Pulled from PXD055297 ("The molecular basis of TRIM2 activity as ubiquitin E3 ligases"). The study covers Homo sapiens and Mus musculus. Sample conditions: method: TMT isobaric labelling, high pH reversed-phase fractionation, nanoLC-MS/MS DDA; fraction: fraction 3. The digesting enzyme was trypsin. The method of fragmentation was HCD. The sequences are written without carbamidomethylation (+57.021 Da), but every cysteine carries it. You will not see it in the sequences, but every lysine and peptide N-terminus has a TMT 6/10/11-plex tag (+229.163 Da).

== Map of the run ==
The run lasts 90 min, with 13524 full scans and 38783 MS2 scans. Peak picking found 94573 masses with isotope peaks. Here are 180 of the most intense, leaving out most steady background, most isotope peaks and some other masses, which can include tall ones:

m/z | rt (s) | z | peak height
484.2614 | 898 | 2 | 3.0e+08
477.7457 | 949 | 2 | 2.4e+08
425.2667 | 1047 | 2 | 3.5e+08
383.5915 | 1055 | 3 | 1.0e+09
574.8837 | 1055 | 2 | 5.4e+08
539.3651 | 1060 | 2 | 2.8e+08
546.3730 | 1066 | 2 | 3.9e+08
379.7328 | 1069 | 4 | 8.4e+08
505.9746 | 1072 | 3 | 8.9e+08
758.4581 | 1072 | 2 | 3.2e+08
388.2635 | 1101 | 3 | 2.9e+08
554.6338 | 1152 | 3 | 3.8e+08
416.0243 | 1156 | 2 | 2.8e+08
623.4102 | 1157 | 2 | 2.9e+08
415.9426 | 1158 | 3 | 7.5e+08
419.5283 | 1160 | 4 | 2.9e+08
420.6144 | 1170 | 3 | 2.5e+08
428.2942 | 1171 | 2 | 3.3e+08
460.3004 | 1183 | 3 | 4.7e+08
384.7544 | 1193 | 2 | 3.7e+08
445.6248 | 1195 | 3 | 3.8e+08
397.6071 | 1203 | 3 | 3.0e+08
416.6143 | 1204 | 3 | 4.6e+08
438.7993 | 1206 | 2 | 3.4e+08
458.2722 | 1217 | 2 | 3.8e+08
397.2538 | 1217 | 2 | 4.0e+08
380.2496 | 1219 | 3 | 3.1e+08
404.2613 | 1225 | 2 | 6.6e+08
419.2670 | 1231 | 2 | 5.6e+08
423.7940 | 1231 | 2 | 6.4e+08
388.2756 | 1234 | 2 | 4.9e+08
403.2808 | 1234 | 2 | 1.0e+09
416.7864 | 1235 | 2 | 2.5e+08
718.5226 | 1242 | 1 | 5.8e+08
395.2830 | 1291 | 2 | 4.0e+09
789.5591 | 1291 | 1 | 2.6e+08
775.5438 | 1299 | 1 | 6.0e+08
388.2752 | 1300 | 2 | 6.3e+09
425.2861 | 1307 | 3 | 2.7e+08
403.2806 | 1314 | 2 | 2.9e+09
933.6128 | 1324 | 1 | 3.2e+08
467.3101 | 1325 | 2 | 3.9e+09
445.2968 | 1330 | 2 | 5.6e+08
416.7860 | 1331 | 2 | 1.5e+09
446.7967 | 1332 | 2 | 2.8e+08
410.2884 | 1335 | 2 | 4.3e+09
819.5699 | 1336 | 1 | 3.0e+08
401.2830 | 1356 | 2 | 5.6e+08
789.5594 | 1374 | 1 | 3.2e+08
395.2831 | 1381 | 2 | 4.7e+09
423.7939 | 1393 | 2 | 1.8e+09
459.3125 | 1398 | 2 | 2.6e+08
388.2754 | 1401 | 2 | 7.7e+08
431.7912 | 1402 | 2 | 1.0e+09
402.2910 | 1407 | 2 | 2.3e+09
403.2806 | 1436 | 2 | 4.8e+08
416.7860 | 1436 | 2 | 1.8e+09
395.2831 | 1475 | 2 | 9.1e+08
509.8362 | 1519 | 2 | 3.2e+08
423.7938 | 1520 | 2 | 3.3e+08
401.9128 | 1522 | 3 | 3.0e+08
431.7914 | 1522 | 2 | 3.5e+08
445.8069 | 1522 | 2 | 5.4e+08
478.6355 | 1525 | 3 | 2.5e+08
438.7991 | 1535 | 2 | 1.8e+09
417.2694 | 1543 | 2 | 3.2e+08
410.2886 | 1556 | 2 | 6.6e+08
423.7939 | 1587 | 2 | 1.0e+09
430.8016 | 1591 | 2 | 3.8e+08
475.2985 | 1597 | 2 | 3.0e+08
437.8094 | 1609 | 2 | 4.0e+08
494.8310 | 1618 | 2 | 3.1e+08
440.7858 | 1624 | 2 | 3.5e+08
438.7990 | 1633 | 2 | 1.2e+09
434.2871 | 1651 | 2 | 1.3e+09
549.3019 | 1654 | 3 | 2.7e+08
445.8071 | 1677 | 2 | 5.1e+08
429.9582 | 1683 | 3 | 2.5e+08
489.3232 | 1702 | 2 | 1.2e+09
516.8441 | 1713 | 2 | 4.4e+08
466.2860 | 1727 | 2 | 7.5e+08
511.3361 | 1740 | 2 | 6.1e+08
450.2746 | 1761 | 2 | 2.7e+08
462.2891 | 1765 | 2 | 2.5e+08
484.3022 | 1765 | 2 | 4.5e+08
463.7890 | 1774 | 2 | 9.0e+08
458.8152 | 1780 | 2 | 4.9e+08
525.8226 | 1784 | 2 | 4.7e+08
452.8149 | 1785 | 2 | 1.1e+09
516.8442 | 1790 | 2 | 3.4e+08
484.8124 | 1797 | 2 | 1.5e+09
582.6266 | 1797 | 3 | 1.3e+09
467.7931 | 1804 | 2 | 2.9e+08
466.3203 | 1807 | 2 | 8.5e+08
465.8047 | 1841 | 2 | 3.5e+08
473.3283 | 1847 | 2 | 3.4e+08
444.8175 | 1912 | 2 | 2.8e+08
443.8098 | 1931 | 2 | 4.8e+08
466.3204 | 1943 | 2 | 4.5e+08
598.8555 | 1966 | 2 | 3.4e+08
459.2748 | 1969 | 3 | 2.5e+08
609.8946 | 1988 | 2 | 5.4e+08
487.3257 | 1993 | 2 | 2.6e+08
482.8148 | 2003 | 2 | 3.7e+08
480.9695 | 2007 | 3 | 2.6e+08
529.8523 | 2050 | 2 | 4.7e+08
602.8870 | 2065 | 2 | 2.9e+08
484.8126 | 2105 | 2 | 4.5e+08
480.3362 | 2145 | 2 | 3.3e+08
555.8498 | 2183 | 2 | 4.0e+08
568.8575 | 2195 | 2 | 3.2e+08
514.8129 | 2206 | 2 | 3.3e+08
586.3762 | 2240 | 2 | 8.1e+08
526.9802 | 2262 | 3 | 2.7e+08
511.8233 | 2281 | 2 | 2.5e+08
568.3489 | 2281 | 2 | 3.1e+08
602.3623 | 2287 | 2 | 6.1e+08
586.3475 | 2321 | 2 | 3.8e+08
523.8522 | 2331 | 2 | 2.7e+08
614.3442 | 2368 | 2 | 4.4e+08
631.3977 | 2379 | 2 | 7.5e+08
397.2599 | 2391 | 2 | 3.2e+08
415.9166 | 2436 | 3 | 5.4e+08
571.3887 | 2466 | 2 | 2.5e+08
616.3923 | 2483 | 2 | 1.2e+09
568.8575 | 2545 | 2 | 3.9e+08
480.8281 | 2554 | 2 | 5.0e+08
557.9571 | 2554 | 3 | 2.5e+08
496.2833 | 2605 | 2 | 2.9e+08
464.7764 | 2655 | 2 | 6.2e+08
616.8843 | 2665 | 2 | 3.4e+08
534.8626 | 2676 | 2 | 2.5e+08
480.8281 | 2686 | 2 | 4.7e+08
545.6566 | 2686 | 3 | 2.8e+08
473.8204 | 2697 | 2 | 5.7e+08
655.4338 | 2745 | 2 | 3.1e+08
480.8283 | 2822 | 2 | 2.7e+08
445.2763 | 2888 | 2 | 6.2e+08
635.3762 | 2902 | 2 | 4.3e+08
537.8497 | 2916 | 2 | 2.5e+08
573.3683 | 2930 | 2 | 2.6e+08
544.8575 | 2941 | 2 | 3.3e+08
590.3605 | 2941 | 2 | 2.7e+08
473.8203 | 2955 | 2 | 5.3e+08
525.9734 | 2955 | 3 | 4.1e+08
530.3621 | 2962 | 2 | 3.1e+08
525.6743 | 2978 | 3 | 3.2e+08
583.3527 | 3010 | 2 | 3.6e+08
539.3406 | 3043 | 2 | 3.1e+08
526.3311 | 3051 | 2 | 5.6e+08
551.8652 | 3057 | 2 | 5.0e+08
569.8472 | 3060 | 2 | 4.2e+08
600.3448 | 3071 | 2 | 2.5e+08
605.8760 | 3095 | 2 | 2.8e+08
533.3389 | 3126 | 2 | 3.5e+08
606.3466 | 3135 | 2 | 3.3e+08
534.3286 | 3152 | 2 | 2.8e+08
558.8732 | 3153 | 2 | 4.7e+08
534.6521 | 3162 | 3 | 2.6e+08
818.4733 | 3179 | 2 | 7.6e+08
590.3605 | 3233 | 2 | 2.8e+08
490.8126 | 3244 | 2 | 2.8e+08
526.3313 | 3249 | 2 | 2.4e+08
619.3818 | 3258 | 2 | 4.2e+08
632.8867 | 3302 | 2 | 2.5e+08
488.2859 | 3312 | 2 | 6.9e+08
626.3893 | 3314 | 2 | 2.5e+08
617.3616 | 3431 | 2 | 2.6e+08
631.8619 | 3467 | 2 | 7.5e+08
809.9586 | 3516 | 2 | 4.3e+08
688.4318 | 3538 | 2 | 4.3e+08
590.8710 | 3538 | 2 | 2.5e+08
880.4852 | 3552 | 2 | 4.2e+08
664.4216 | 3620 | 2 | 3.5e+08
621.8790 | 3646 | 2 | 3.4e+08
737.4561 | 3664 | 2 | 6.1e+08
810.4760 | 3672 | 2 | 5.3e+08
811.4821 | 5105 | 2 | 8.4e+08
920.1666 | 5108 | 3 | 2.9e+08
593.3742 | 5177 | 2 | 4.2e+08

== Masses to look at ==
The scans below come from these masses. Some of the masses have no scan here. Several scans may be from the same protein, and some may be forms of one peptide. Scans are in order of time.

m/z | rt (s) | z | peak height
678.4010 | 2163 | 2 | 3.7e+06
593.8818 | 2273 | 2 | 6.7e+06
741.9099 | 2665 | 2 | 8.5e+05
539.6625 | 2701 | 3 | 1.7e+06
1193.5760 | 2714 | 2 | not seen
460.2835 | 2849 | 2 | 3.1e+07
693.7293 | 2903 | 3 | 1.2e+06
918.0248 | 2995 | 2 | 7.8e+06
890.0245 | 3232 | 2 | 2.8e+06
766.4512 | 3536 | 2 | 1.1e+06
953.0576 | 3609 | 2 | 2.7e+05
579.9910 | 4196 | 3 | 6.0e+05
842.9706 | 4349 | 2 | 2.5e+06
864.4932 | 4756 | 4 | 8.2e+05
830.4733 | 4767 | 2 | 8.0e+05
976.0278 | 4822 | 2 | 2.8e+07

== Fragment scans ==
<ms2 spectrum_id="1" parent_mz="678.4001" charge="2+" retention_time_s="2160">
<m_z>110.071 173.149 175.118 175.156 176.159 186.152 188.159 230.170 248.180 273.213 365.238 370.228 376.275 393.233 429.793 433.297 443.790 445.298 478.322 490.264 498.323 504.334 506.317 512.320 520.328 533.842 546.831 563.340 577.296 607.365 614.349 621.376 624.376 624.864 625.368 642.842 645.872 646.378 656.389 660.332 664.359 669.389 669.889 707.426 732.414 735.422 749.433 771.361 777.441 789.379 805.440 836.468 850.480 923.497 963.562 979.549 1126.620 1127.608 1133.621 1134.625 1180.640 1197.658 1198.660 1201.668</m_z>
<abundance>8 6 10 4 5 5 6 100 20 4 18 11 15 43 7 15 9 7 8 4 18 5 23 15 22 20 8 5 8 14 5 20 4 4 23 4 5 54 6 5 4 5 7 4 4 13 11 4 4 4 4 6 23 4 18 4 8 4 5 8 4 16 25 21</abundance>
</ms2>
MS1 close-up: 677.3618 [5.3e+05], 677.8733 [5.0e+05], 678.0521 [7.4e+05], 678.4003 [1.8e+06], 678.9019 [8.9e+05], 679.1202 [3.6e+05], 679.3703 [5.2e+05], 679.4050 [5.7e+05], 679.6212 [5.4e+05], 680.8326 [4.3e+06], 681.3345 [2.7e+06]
Annotated peaks: 376.275: y1; 433.297: y2; 520.328: y3; 621.376: y4; 749.433: y5; 850.480: y6; 963.562: y7; 393.233: b1; 506.317: b2; 607.365: b3; 735.422: b4; 836.468: b5; 923.497: b6; 732.414: y5-17; 365.238: a1; 478.322: a2; 707.426: a4; 669.389: prec-18(2+); 669.889: prec-17(2+); 230.170: intact tag
Candidate sequences:
* YLTQTSGK (secure)

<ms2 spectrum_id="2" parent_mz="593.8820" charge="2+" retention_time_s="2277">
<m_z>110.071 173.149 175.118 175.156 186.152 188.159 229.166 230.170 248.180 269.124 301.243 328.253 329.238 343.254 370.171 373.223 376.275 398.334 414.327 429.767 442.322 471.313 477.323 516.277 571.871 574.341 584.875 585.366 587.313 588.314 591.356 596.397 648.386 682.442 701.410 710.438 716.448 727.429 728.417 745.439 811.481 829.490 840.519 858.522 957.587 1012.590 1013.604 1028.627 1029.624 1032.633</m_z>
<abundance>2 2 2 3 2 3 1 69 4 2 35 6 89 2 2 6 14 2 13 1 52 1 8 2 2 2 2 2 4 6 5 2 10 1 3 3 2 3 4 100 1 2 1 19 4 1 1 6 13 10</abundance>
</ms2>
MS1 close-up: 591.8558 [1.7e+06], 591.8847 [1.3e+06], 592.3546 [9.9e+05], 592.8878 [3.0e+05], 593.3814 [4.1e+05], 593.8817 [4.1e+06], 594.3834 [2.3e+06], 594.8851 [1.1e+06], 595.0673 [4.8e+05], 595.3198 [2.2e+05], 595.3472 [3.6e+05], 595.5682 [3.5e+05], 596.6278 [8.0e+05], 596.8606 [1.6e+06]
Annotated peaks: 376.275: y1; 477.323: y2; 648.386: y4; 745.439: y5; 373.223: y5(2+); 858.522: y6; 429.767: y6(2+); 329.238: b1; 442.322: b2; 596.397: b4; 710.438: b5; 811.481: b6; 574.341: y3-17; 727.429: y5-18; 728.417: y5-17; 840.519: y6-18; 301.243: a1; 414.327: a2; 682.442: a5; 584.875: prec-18(2+); 585.366: prec-17(2+); 269.124: PGN internal; 370.171: PGNT internal; 230.170: intact tag
Candidate sequences:
* VIPGNTK (secure)

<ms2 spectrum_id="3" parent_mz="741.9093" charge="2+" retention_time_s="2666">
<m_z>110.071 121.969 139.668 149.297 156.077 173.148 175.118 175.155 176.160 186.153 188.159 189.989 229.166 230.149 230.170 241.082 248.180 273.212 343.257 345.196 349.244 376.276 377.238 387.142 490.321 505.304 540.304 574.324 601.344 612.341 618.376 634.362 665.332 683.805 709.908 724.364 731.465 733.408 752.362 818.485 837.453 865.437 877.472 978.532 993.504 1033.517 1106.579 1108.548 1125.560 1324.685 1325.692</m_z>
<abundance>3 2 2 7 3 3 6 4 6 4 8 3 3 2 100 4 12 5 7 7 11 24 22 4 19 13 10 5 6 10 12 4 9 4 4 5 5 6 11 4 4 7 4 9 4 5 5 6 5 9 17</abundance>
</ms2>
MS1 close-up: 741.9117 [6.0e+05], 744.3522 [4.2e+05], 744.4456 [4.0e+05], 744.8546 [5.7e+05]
Annotated peaks: 376.276: y1; 490.321: y2; 618.376: y3; 731.465: y4; 818.485: y5; 978.532: y6; 1106.579: y7; 377.238: b1; 505.304: b2; 665.332: b3; 752.362: b4; 865.437: b5; 993.504: b6; 601.344: y3-17; 349.244: a1; 724.364: a4; 837.453: a5; 733.408: prec-17(2+); 230.170: intact tag
Candidate sequences:
* FQCSLQNK (secure)

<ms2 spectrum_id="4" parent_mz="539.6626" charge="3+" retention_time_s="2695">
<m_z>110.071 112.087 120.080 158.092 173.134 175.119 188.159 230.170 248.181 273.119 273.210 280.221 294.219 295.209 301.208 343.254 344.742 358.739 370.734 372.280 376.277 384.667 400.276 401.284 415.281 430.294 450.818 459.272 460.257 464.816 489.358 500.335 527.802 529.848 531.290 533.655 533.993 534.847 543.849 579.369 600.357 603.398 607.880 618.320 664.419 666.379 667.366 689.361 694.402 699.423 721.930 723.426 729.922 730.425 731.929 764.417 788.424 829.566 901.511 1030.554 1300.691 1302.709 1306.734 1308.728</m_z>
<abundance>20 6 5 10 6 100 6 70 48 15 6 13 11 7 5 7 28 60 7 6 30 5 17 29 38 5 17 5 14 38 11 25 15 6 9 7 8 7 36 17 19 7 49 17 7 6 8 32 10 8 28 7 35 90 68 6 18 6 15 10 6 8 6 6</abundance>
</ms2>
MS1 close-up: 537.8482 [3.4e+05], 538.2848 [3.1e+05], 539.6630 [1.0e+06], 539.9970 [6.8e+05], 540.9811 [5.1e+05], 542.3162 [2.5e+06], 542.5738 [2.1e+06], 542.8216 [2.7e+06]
Annotated peaks: 175.119: y1; 460.257: y4; 531.290: y5; 618.320: y6; 689.361: y7; 788.424: y8; 901.511: y9; 1030.554: y10; 294.219: b1(2+); 358.739: b2(2+); 415.281: b3(2+); 464.816: b4(2+); 500.335: b5(2+); 543.849: b6(2+); 579.369: b7(2+); 607.880: b8(2+); 664.419: b9(2+); 721.930: b10(2+); 158.092: y1-17; 273.119: y2-17; 534.847: b6-18(2+); 533.655: prec-18(3+); 533.993: prec-17(3+); 112.087: imm. R-17; 230.170: intact tag
Candidate sequences:
* KELVASAGLDR (secure)

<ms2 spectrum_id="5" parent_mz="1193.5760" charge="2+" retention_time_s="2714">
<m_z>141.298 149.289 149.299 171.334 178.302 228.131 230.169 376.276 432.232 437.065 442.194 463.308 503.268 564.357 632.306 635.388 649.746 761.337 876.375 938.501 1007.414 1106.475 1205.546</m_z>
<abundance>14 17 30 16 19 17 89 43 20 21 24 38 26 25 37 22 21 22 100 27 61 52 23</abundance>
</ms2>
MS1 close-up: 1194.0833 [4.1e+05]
Annotated peaks: 376.276: y1; 463.308: y2; 564.357: y3; 635.388: y4; 938.501: y7; 432.232: b2; 503.268: b3; 632.306: b4; 761.337: b5; 876.375: b6; 1007.414: b7; 1106.475: b8; 1205.546: b9; 230.169: intact tag
Candidate sequences:
* DSAEEDMVVQNSSEATSK isolated at M+1 (favoured)
* DSAEEDMVVQN(+0.98)SSEATSK (outside chance)

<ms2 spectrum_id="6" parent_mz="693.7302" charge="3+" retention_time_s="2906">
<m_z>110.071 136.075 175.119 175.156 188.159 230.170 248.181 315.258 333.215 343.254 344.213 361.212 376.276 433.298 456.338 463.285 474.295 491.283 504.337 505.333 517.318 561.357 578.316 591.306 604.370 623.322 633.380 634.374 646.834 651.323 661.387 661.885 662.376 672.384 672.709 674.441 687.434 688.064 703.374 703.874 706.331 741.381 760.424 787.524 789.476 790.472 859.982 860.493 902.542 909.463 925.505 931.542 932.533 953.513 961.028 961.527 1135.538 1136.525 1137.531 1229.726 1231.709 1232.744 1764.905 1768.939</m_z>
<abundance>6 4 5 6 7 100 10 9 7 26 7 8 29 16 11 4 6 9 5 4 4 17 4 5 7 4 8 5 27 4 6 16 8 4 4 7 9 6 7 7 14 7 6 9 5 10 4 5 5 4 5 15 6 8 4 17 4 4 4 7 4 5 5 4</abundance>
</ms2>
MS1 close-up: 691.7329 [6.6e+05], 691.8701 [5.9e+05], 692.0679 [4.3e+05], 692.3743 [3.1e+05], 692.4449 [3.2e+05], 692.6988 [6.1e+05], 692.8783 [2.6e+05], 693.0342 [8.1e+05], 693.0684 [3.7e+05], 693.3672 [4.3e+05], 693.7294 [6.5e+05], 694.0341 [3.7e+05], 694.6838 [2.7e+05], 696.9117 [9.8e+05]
Annotated peaks: 376.276: y1; 433.298: y2; 561.357: y3; 674.441: y4; 787.524: y5; 687.434: y8(2+); 859.982: y11(2+); 361.212: b1; 591.306: b3; 706.331: b4; 646.834: b7(2+); 703.374: b8(2+); 333.215: a1; 230.170: intact tag; 703.874: b8(2+) 13C
Candidate sequences:
* MTEDNKDLIQGK (secure)

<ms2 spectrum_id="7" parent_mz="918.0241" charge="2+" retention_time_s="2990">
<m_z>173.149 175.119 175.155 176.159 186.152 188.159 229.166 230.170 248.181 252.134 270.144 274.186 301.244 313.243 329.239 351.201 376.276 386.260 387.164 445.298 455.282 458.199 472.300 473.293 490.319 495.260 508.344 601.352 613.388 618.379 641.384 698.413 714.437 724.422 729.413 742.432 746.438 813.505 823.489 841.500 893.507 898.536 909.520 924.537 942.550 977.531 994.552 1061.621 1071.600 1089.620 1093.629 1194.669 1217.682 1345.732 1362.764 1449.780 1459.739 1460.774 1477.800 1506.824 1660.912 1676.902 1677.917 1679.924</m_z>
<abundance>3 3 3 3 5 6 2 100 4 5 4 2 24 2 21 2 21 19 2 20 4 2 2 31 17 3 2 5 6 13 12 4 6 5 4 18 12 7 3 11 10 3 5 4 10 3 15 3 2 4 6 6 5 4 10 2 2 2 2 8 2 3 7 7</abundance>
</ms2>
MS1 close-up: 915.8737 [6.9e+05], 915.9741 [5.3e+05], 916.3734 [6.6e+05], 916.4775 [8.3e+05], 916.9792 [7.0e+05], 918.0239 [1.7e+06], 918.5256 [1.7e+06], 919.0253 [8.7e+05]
Annotated peaks: 376.276: y1; 490.319: y2; 618.379: y3; 746.438: y4; 893.507: y5; 994.552: y6; 1093.629: y7; 1194.669: y8; 1362.764: y10; 1449.780: y11; 1506.824: y12; 329.239: b1; 386.260: b2; 473.293: b3; 641.384: b5; 742.432: b6; 841.500: b7; 942.550: b8; 1089.620: b9; 1217.682: b10; 1345.732: b11; 601.352: y3-17; 729.413: y4-17; 977.531: y6-17; 455.282: b3-18; 724.422: b6-18; 823.489: b7-18; 924.537: b8-18; 1071.600: b9-18; 301.244: a1; 445.298: a3; 613.388: a5; 714.437: a6; 813.505: a7; 1061.621: a9; 909.520: prec-17(2+); 252.134: PAT-18 internal; 270.144: PAT internal; 230.170: intact tag
Candidate sequences:
* VGSPATVTFQQNK (secure)

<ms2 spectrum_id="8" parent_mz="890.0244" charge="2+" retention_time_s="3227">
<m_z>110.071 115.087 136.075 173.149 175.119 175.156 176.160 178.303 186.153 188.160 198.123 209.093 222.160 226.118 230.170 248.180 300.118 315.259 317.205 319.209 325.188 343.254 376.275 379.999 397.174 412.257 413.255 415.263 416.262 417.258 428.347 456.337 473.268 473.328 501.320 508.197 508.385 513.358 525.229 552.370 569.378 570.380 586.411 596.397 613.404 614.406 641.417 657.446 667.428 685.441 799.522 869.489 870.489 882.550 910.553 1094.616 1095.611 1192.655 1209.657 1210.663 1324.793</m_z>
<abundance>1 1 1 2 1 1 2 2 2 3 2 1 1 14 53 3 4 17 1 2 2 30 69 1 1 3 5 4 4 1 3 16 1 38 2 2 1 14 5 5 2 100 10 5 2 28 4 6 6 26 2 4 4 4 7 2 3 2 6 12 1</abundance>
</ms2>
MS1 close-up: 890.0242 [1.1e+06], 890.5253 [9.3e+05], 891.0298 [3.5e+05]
Annotated peaks: 376.275: y1; 473.328: y2; 570.380: y3; 869.489: y6; 343.254: b1; 456.337: b2; 513.358: b3; 614.406: b4; 685.441: b5; 910.553: b7; 1209.657: b10; 552.370: y3-18; 596.397: b4-18; 667.428: b5-18; 315.259: a1; 586.411: a4; 657.446: a5; 198.123: PQ-28 internal; 226.118: PQ internal; 300.118: PSD internal; 397.174: PSDP internal; 525.229: PQPSD internal; 230.170: intact tag; 870.489: y6 13C
Candidate sequences:
* LLGTAPQPSDPPK (secure)

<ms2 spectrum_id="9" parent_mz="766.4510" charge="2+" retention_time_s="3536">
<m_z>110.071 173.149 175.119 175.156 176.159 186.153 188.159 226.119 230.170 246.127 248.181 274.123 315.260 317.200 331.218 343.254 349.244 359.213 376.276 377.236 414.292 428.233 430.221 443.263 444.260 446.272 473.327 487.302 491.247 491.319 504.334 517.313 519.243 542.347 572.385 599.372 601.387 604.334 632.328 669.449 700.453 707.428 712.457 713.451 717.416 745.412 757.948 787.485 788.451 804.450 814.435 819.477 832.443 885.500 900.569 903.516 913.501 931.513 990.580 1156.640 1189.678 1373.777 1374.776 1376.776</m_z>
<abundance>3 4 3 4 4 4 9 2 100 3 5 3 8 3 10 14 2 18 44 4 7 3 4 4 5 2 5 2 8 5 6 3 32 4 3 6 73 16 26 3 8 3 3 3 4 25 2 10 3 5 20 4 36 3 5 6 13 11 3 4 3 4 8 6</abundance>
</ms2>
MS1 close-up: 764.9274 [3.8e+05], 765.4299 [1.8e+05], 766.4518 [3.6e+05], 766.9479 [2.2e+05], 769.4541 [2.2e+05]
Annotated peaks: 376.276: y1; 504.334: y2; 601.387: y3; 700.453: y4; 787.485: y5; 900.569: y6; 359.213: b1; 519.243: b2; 632.328: b3; 745.412: b4; 832.443: b5; 931.513: b6; 814.435: b5-18; 913.501: b6-18; 331.218: a1; 491.247: a2; 604.334: a3; 717.416: a4; 804.450: a5; 903.516: a6; 226.119: PQ internal; 246.127: CL-28 internal; 274.123: CL internal; 230.170: intact tag
Candidate sequences:
* ECLLSVPQK (secure)

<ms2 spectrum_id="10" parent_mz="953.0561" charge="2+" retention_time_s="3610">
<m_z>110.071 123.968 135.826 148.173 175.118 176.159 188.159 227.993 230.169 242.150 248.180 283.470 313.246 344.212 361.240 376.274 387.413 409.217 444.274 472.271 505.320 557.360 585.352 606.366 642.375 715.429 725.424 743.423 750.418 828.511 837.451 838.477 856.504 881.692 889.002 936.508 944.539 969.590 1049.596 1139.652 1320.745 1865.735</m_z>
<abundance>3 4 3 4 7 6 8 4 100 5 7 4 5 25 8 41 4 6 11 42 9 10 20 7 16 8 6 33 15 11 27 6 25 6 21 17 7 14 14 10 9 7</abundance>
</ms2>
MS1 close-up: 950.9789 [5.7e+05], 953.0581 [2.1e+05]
Annotated peaks: 376.274: y1; 505.320: y2; 606.366: y3; 750.418: y5; 837.451: y6; 936.508: y7; 1049.596: y8; 1320.745: y11; 344.212: b1; 472.271: b2; 585.352: b3; 642.375: b4; 743.423: b5; 856.504: b6; 969.590: b7; 725.424: b5-18; 444.274: a2; 557.360: a3; 715.429: a5; 828.511: a6; 944.539: prec-17(2+); 242.150: QL internal; 230.169: intact tag
Candidate sequences:
* NQLGTIIVSGSTEK (secure)

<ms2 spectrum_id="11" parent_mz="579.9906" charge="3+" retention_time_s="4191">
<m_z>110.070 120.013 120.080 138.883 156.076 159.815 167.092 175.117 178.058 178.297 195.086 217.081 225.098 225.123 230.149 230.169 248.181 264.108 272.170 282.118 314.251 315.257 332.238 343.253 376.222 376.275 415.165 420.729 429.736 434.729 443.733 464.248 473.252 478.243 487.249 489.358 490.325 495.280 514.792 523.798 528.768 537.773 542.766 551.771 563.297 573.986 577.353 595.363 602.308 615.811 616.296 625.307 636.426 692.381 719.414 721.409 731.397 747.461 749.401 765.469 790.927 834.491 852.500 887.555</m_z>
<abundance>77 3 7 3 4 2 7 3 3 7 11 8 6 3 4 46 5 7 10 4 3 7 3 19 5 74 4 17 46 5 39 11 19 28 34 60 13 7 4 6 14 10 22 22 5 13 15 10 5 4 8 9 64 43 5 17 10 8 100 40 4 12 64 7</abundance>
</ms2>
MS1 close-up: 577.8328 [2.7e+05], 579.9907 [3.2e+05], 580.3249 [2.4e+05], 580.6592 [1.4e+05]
Annotated peaks: 376.275: y1; 489.358: y2; 636.426: y3; 765.469: y4; 852.500: y5; 495.280: y6(2+); 523.798: y7(2+); 343.253: b1; 490.325: b2; 577.353: b3; 692.381: b4; 749.401: b5; 443.733: b6(2+); 487.249: b7(2+); 551.771: b8(2+); 625.307: b9(2+); 747.461: y4-18; 834.491: y5-18; 514.792: y7-18(2+); 615.811: y9-18(2+); 731.397: b5-18; 434.729: b6-18(2+); 478.243: b7-18(2+); 542.766: b8-18(2+); 616.296: b9-18(2+); 315.257: a1; 721.409: a5; 573.986: prec-18(3+); 167.092: GH-28 internal; 195.086: GH internal; 217.081: SE internal; 225.098: HS internal; 264.108: GHS-18 internal; 282.118: GHS internal; 110.070: imm. H; 120.080: imm. F; 230.169: intact tag
Candidate sequences:
* LFSDGHSEFLK (secure)

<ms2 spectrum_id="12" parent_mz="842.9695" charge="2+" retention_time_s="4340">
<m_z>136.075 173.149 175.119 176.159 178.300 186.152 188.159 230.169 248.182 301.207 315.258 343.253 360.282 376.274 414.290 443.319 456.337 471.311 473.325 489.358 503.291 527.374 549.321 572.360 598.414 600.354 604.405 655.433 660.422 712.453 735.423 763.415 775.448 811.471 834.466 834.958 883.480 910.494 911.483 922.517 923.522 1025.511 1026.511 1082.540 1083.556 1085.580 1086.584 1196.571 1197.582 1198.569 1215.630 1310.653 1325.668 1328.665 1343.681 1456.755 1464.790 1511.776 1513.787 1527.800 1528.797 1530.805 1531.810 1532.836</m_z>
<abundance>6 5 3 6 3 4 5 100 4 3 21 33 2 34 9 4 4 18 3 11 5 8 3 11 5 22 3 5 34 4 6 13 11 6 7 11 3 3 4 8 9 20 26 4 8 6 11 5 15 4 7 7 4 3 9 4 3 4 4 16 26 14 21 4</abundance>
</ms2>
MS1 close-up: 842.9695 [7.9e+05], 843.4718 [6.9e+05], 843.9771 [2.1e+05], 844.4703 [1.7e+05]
Annotated peaks: 376.274: y1; 489.358: y2; 660.422: y4; 775.448: y5; 922.517: y6; 1085.580: y7; 343.253: b1; 471.311: b2; 600.354: b3; 763.415: b4; 1025.511: b6; 1082.540: b7; 1196.571: b8; 315.258: a1; 443.319: a2; 572.360: a3; 735.423: a4; 136.075: imm. Y; 230.169: intact tag; 923.522: y6 13C; 1026.511: b6 13C
Candidate sequences:
* LQEYFDGNLK (secure)

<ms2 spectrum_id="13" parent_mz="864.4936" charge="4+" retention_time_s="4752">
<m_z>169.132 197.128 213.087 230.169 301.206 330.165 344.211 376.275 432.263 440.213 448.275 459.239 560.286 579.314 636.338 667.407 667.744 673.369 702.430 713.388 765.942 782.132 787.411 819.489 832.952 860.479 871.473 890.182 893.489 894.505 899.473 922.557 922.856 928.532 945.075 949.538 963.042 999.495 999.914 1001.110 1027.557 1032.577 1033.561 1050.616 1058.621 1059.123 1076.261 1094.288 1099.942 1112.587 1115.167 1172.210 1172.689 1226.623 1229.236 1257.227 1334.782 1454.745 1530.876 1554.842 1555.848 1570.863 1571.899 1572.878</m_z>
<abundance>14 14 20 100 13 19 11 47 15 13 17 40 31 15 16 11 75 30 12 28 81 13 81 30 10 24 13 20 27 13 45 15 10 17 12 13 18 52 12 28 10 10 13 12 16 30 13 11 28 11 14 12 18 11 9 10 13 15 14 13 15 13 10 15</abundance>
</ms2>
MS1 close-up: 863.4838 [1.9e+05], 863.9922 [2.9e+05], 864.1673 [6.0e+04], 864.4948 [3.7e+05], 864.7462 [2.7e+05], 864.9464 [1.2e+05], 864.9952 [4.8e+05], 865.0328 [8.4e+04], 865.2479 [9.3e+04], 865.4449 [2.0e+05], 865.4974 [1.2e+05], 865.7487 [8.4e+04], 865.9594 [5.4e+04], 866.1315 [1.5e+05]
Annotated peaks: 376.275: y1; 893.489: y5; 1530.876: y11; 765.942: y11(2+); 1001.110: y13(2+); 667.744: y13(3+); 1058.621: y14(2+); 1115.167: y15(2+); 819.489: y17(3+); 890.182: y19(3+); 344.211: b1; 459.239: b2; 560.286: b3; 673.369: b4; 787.411: b5; 999.495: b7; 1226.623: b9; 963.042: b13(2+); 213.087: PD internal; 330.165: DTL internal; 440.213: LNPD internal; 230.169: intact tag; 1059.123: y14(2+) 13C
Candidate sequences:
* NDTLNPDINIDLKPTAVLRPYQEK (secure)

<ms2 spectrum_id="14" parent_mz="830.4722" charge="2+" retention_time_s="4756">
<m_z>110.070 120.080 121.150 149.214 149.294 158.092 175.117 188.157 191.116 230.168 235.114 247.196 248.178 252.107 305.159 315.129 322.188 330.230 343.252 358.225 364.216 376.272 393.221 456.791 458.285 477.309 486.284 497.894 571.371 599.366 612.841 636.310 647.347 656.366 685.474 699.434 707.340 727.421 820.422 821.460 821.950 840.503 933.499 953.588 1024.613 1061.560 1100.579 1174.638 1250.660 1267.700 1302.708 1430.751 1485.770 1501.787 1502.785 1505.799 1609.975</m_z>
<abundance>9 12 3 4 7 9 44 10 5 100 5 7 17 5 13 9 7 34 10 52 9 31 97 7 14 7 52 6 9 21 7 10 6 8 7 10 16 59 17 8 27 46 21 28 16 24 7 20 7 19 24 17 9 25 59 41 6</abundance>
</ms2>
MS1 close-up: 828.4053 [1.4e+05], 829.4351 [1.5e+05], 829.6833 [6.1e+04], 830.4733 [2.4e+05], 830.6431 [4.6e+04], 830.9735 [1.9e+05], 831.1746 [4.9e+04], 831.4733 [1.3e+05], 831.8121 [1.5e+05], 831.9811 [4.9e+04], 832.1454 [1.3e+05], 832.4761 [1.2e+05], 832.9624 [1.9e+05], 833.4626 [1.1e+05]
Annotated peaks: 175.117: y1; 322.188: y2; 393.221: y3; 636.310: y5; 707.340: y6; 820.422: y7; 933.499: y8; 1061.560: y9; 1174.638: y10; 1302.708: y11; 358.225: b1; 486.284: b2; 599.366: b3; 727.421: b4; 840.503: b5; 953.588: b6; 1024.613: b7; 1267.700: b9; 158.092: y1-17; 305.159: y2-17; 1250.660: b9-17; 330.230: a1; 458.285: a2; 571.371: a3; 821.460: prec-18(2+); 821.950: prec-17(2+); 315.129: AQD internal; 120.080: imm. F; 230.168: intact tag
Candidate sequences:
* QQLQLLAQDAFR (secure)

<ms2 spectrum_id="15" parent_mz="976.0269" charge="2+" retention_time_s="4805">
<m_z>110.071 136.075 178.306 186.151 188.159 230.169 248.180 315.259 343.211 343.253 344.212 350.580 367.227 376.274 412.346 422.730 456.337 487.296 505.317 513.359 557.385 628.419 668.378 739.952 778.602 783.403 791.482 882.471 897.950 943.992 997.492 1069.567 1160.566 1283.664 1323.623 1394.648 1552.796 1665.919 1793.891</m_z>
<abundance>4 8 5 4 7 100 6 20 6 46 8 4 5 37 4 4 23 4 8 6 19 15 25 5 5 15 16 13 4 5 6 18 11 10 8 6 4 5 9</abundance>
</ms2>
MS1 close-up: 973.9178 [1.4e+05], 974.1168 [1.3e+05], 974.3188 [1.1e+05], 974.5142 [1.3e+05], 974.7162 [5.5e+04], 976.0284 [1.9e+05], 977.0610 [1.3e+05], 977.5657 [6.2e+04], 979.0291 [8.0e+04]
Annotated peaks: 376.274: y1; 505.317: y2; 668.378: y3; 783.403: y4; 882.471: y5; 997.492: y6; 1160.566: y7; 1323.623: y8; 1394.648: y9; 343.253: b1; 456.337: b2; 557.385: b3; 628.419: b4; 791.482: b5; 1069.567: b7; 1283.664: b9; 315.259: a1; 136.075: imm. Y; 230.169: intact tag
Candidate sequences:
* LLTAYYDVDYEK (secure)

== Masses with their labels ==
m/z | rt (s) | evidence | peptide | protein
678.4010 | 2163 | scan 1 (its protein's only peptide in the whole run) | YLTQTSGK | Gpx7 (rests on one peptide)
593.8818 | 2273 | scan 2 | VIPGNTK | Bptf
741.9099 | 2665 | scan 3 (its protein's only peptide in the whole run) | FQCSLQNK | Grm3 (rests on one peptide)
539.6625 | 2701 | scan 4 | KELVASAGLDR | Wdr48
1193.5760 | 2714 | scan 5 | DSAEEDMVVQNSSEATSK isolated at M+1 (uncertain) | Bptf
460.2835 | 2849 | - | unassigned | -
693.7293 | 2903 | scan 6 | MTEDNKDLIQGK | Pdia3
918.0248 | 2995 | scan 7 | VGSPATVTFQQNK | Bptf
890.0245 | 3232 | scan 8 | LLGTAPQPSDPPK | Daxx
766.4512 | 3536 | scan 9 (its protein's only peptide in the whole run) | ECLLSVPQK | Ncapg2 (rests on one peptide)
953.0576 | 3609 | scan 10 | NQLGTIIVSGSTEK | Wdr48
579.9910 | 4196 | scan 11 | LFSDGHSEFLK | Pdia3
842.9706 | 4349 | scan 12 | LQEYFDGNLK | Pdia3
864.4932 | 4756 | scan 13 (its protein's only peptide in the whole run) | NDTLNPDINIDLKPTAVLRPYQEK | Ercc3 (rests on one peptide)
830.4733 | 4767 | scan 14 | QQLQLLAQDAFR | Daxx
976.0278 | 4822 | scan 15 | LLTAYYDVDYEK | Pdia3

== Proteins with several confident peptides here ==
- Scans 2, 5 and 7: 3 peptides of Bromodomain PHD finger transcription factor (Bptf, A2A654). These scans cover residues 1428-1445, 1574-1580 and 2097-2109 of its 3036 residues.
- Scans 4 and 10: 2 peptides of WD repeat-containing protein 48 (Wdr48, Q8BH57). These scans cover residues 129-139 and 177-190 of its 676 residues.
- Scans 6, 11, 12 and 15: 4 peptides of Protein disulfide-isomerase A3 (Pdia3, P27773). These scans cover residues 163-173, 247-258, 260-271 and 353-362 of its 505 residues.
- Scans 8 and 14: 2 peptides of Death domain-associated protein 6 (Daxx, Q3UKR0). These scans cover residues 313-324 and 404-416 of its 740 residues.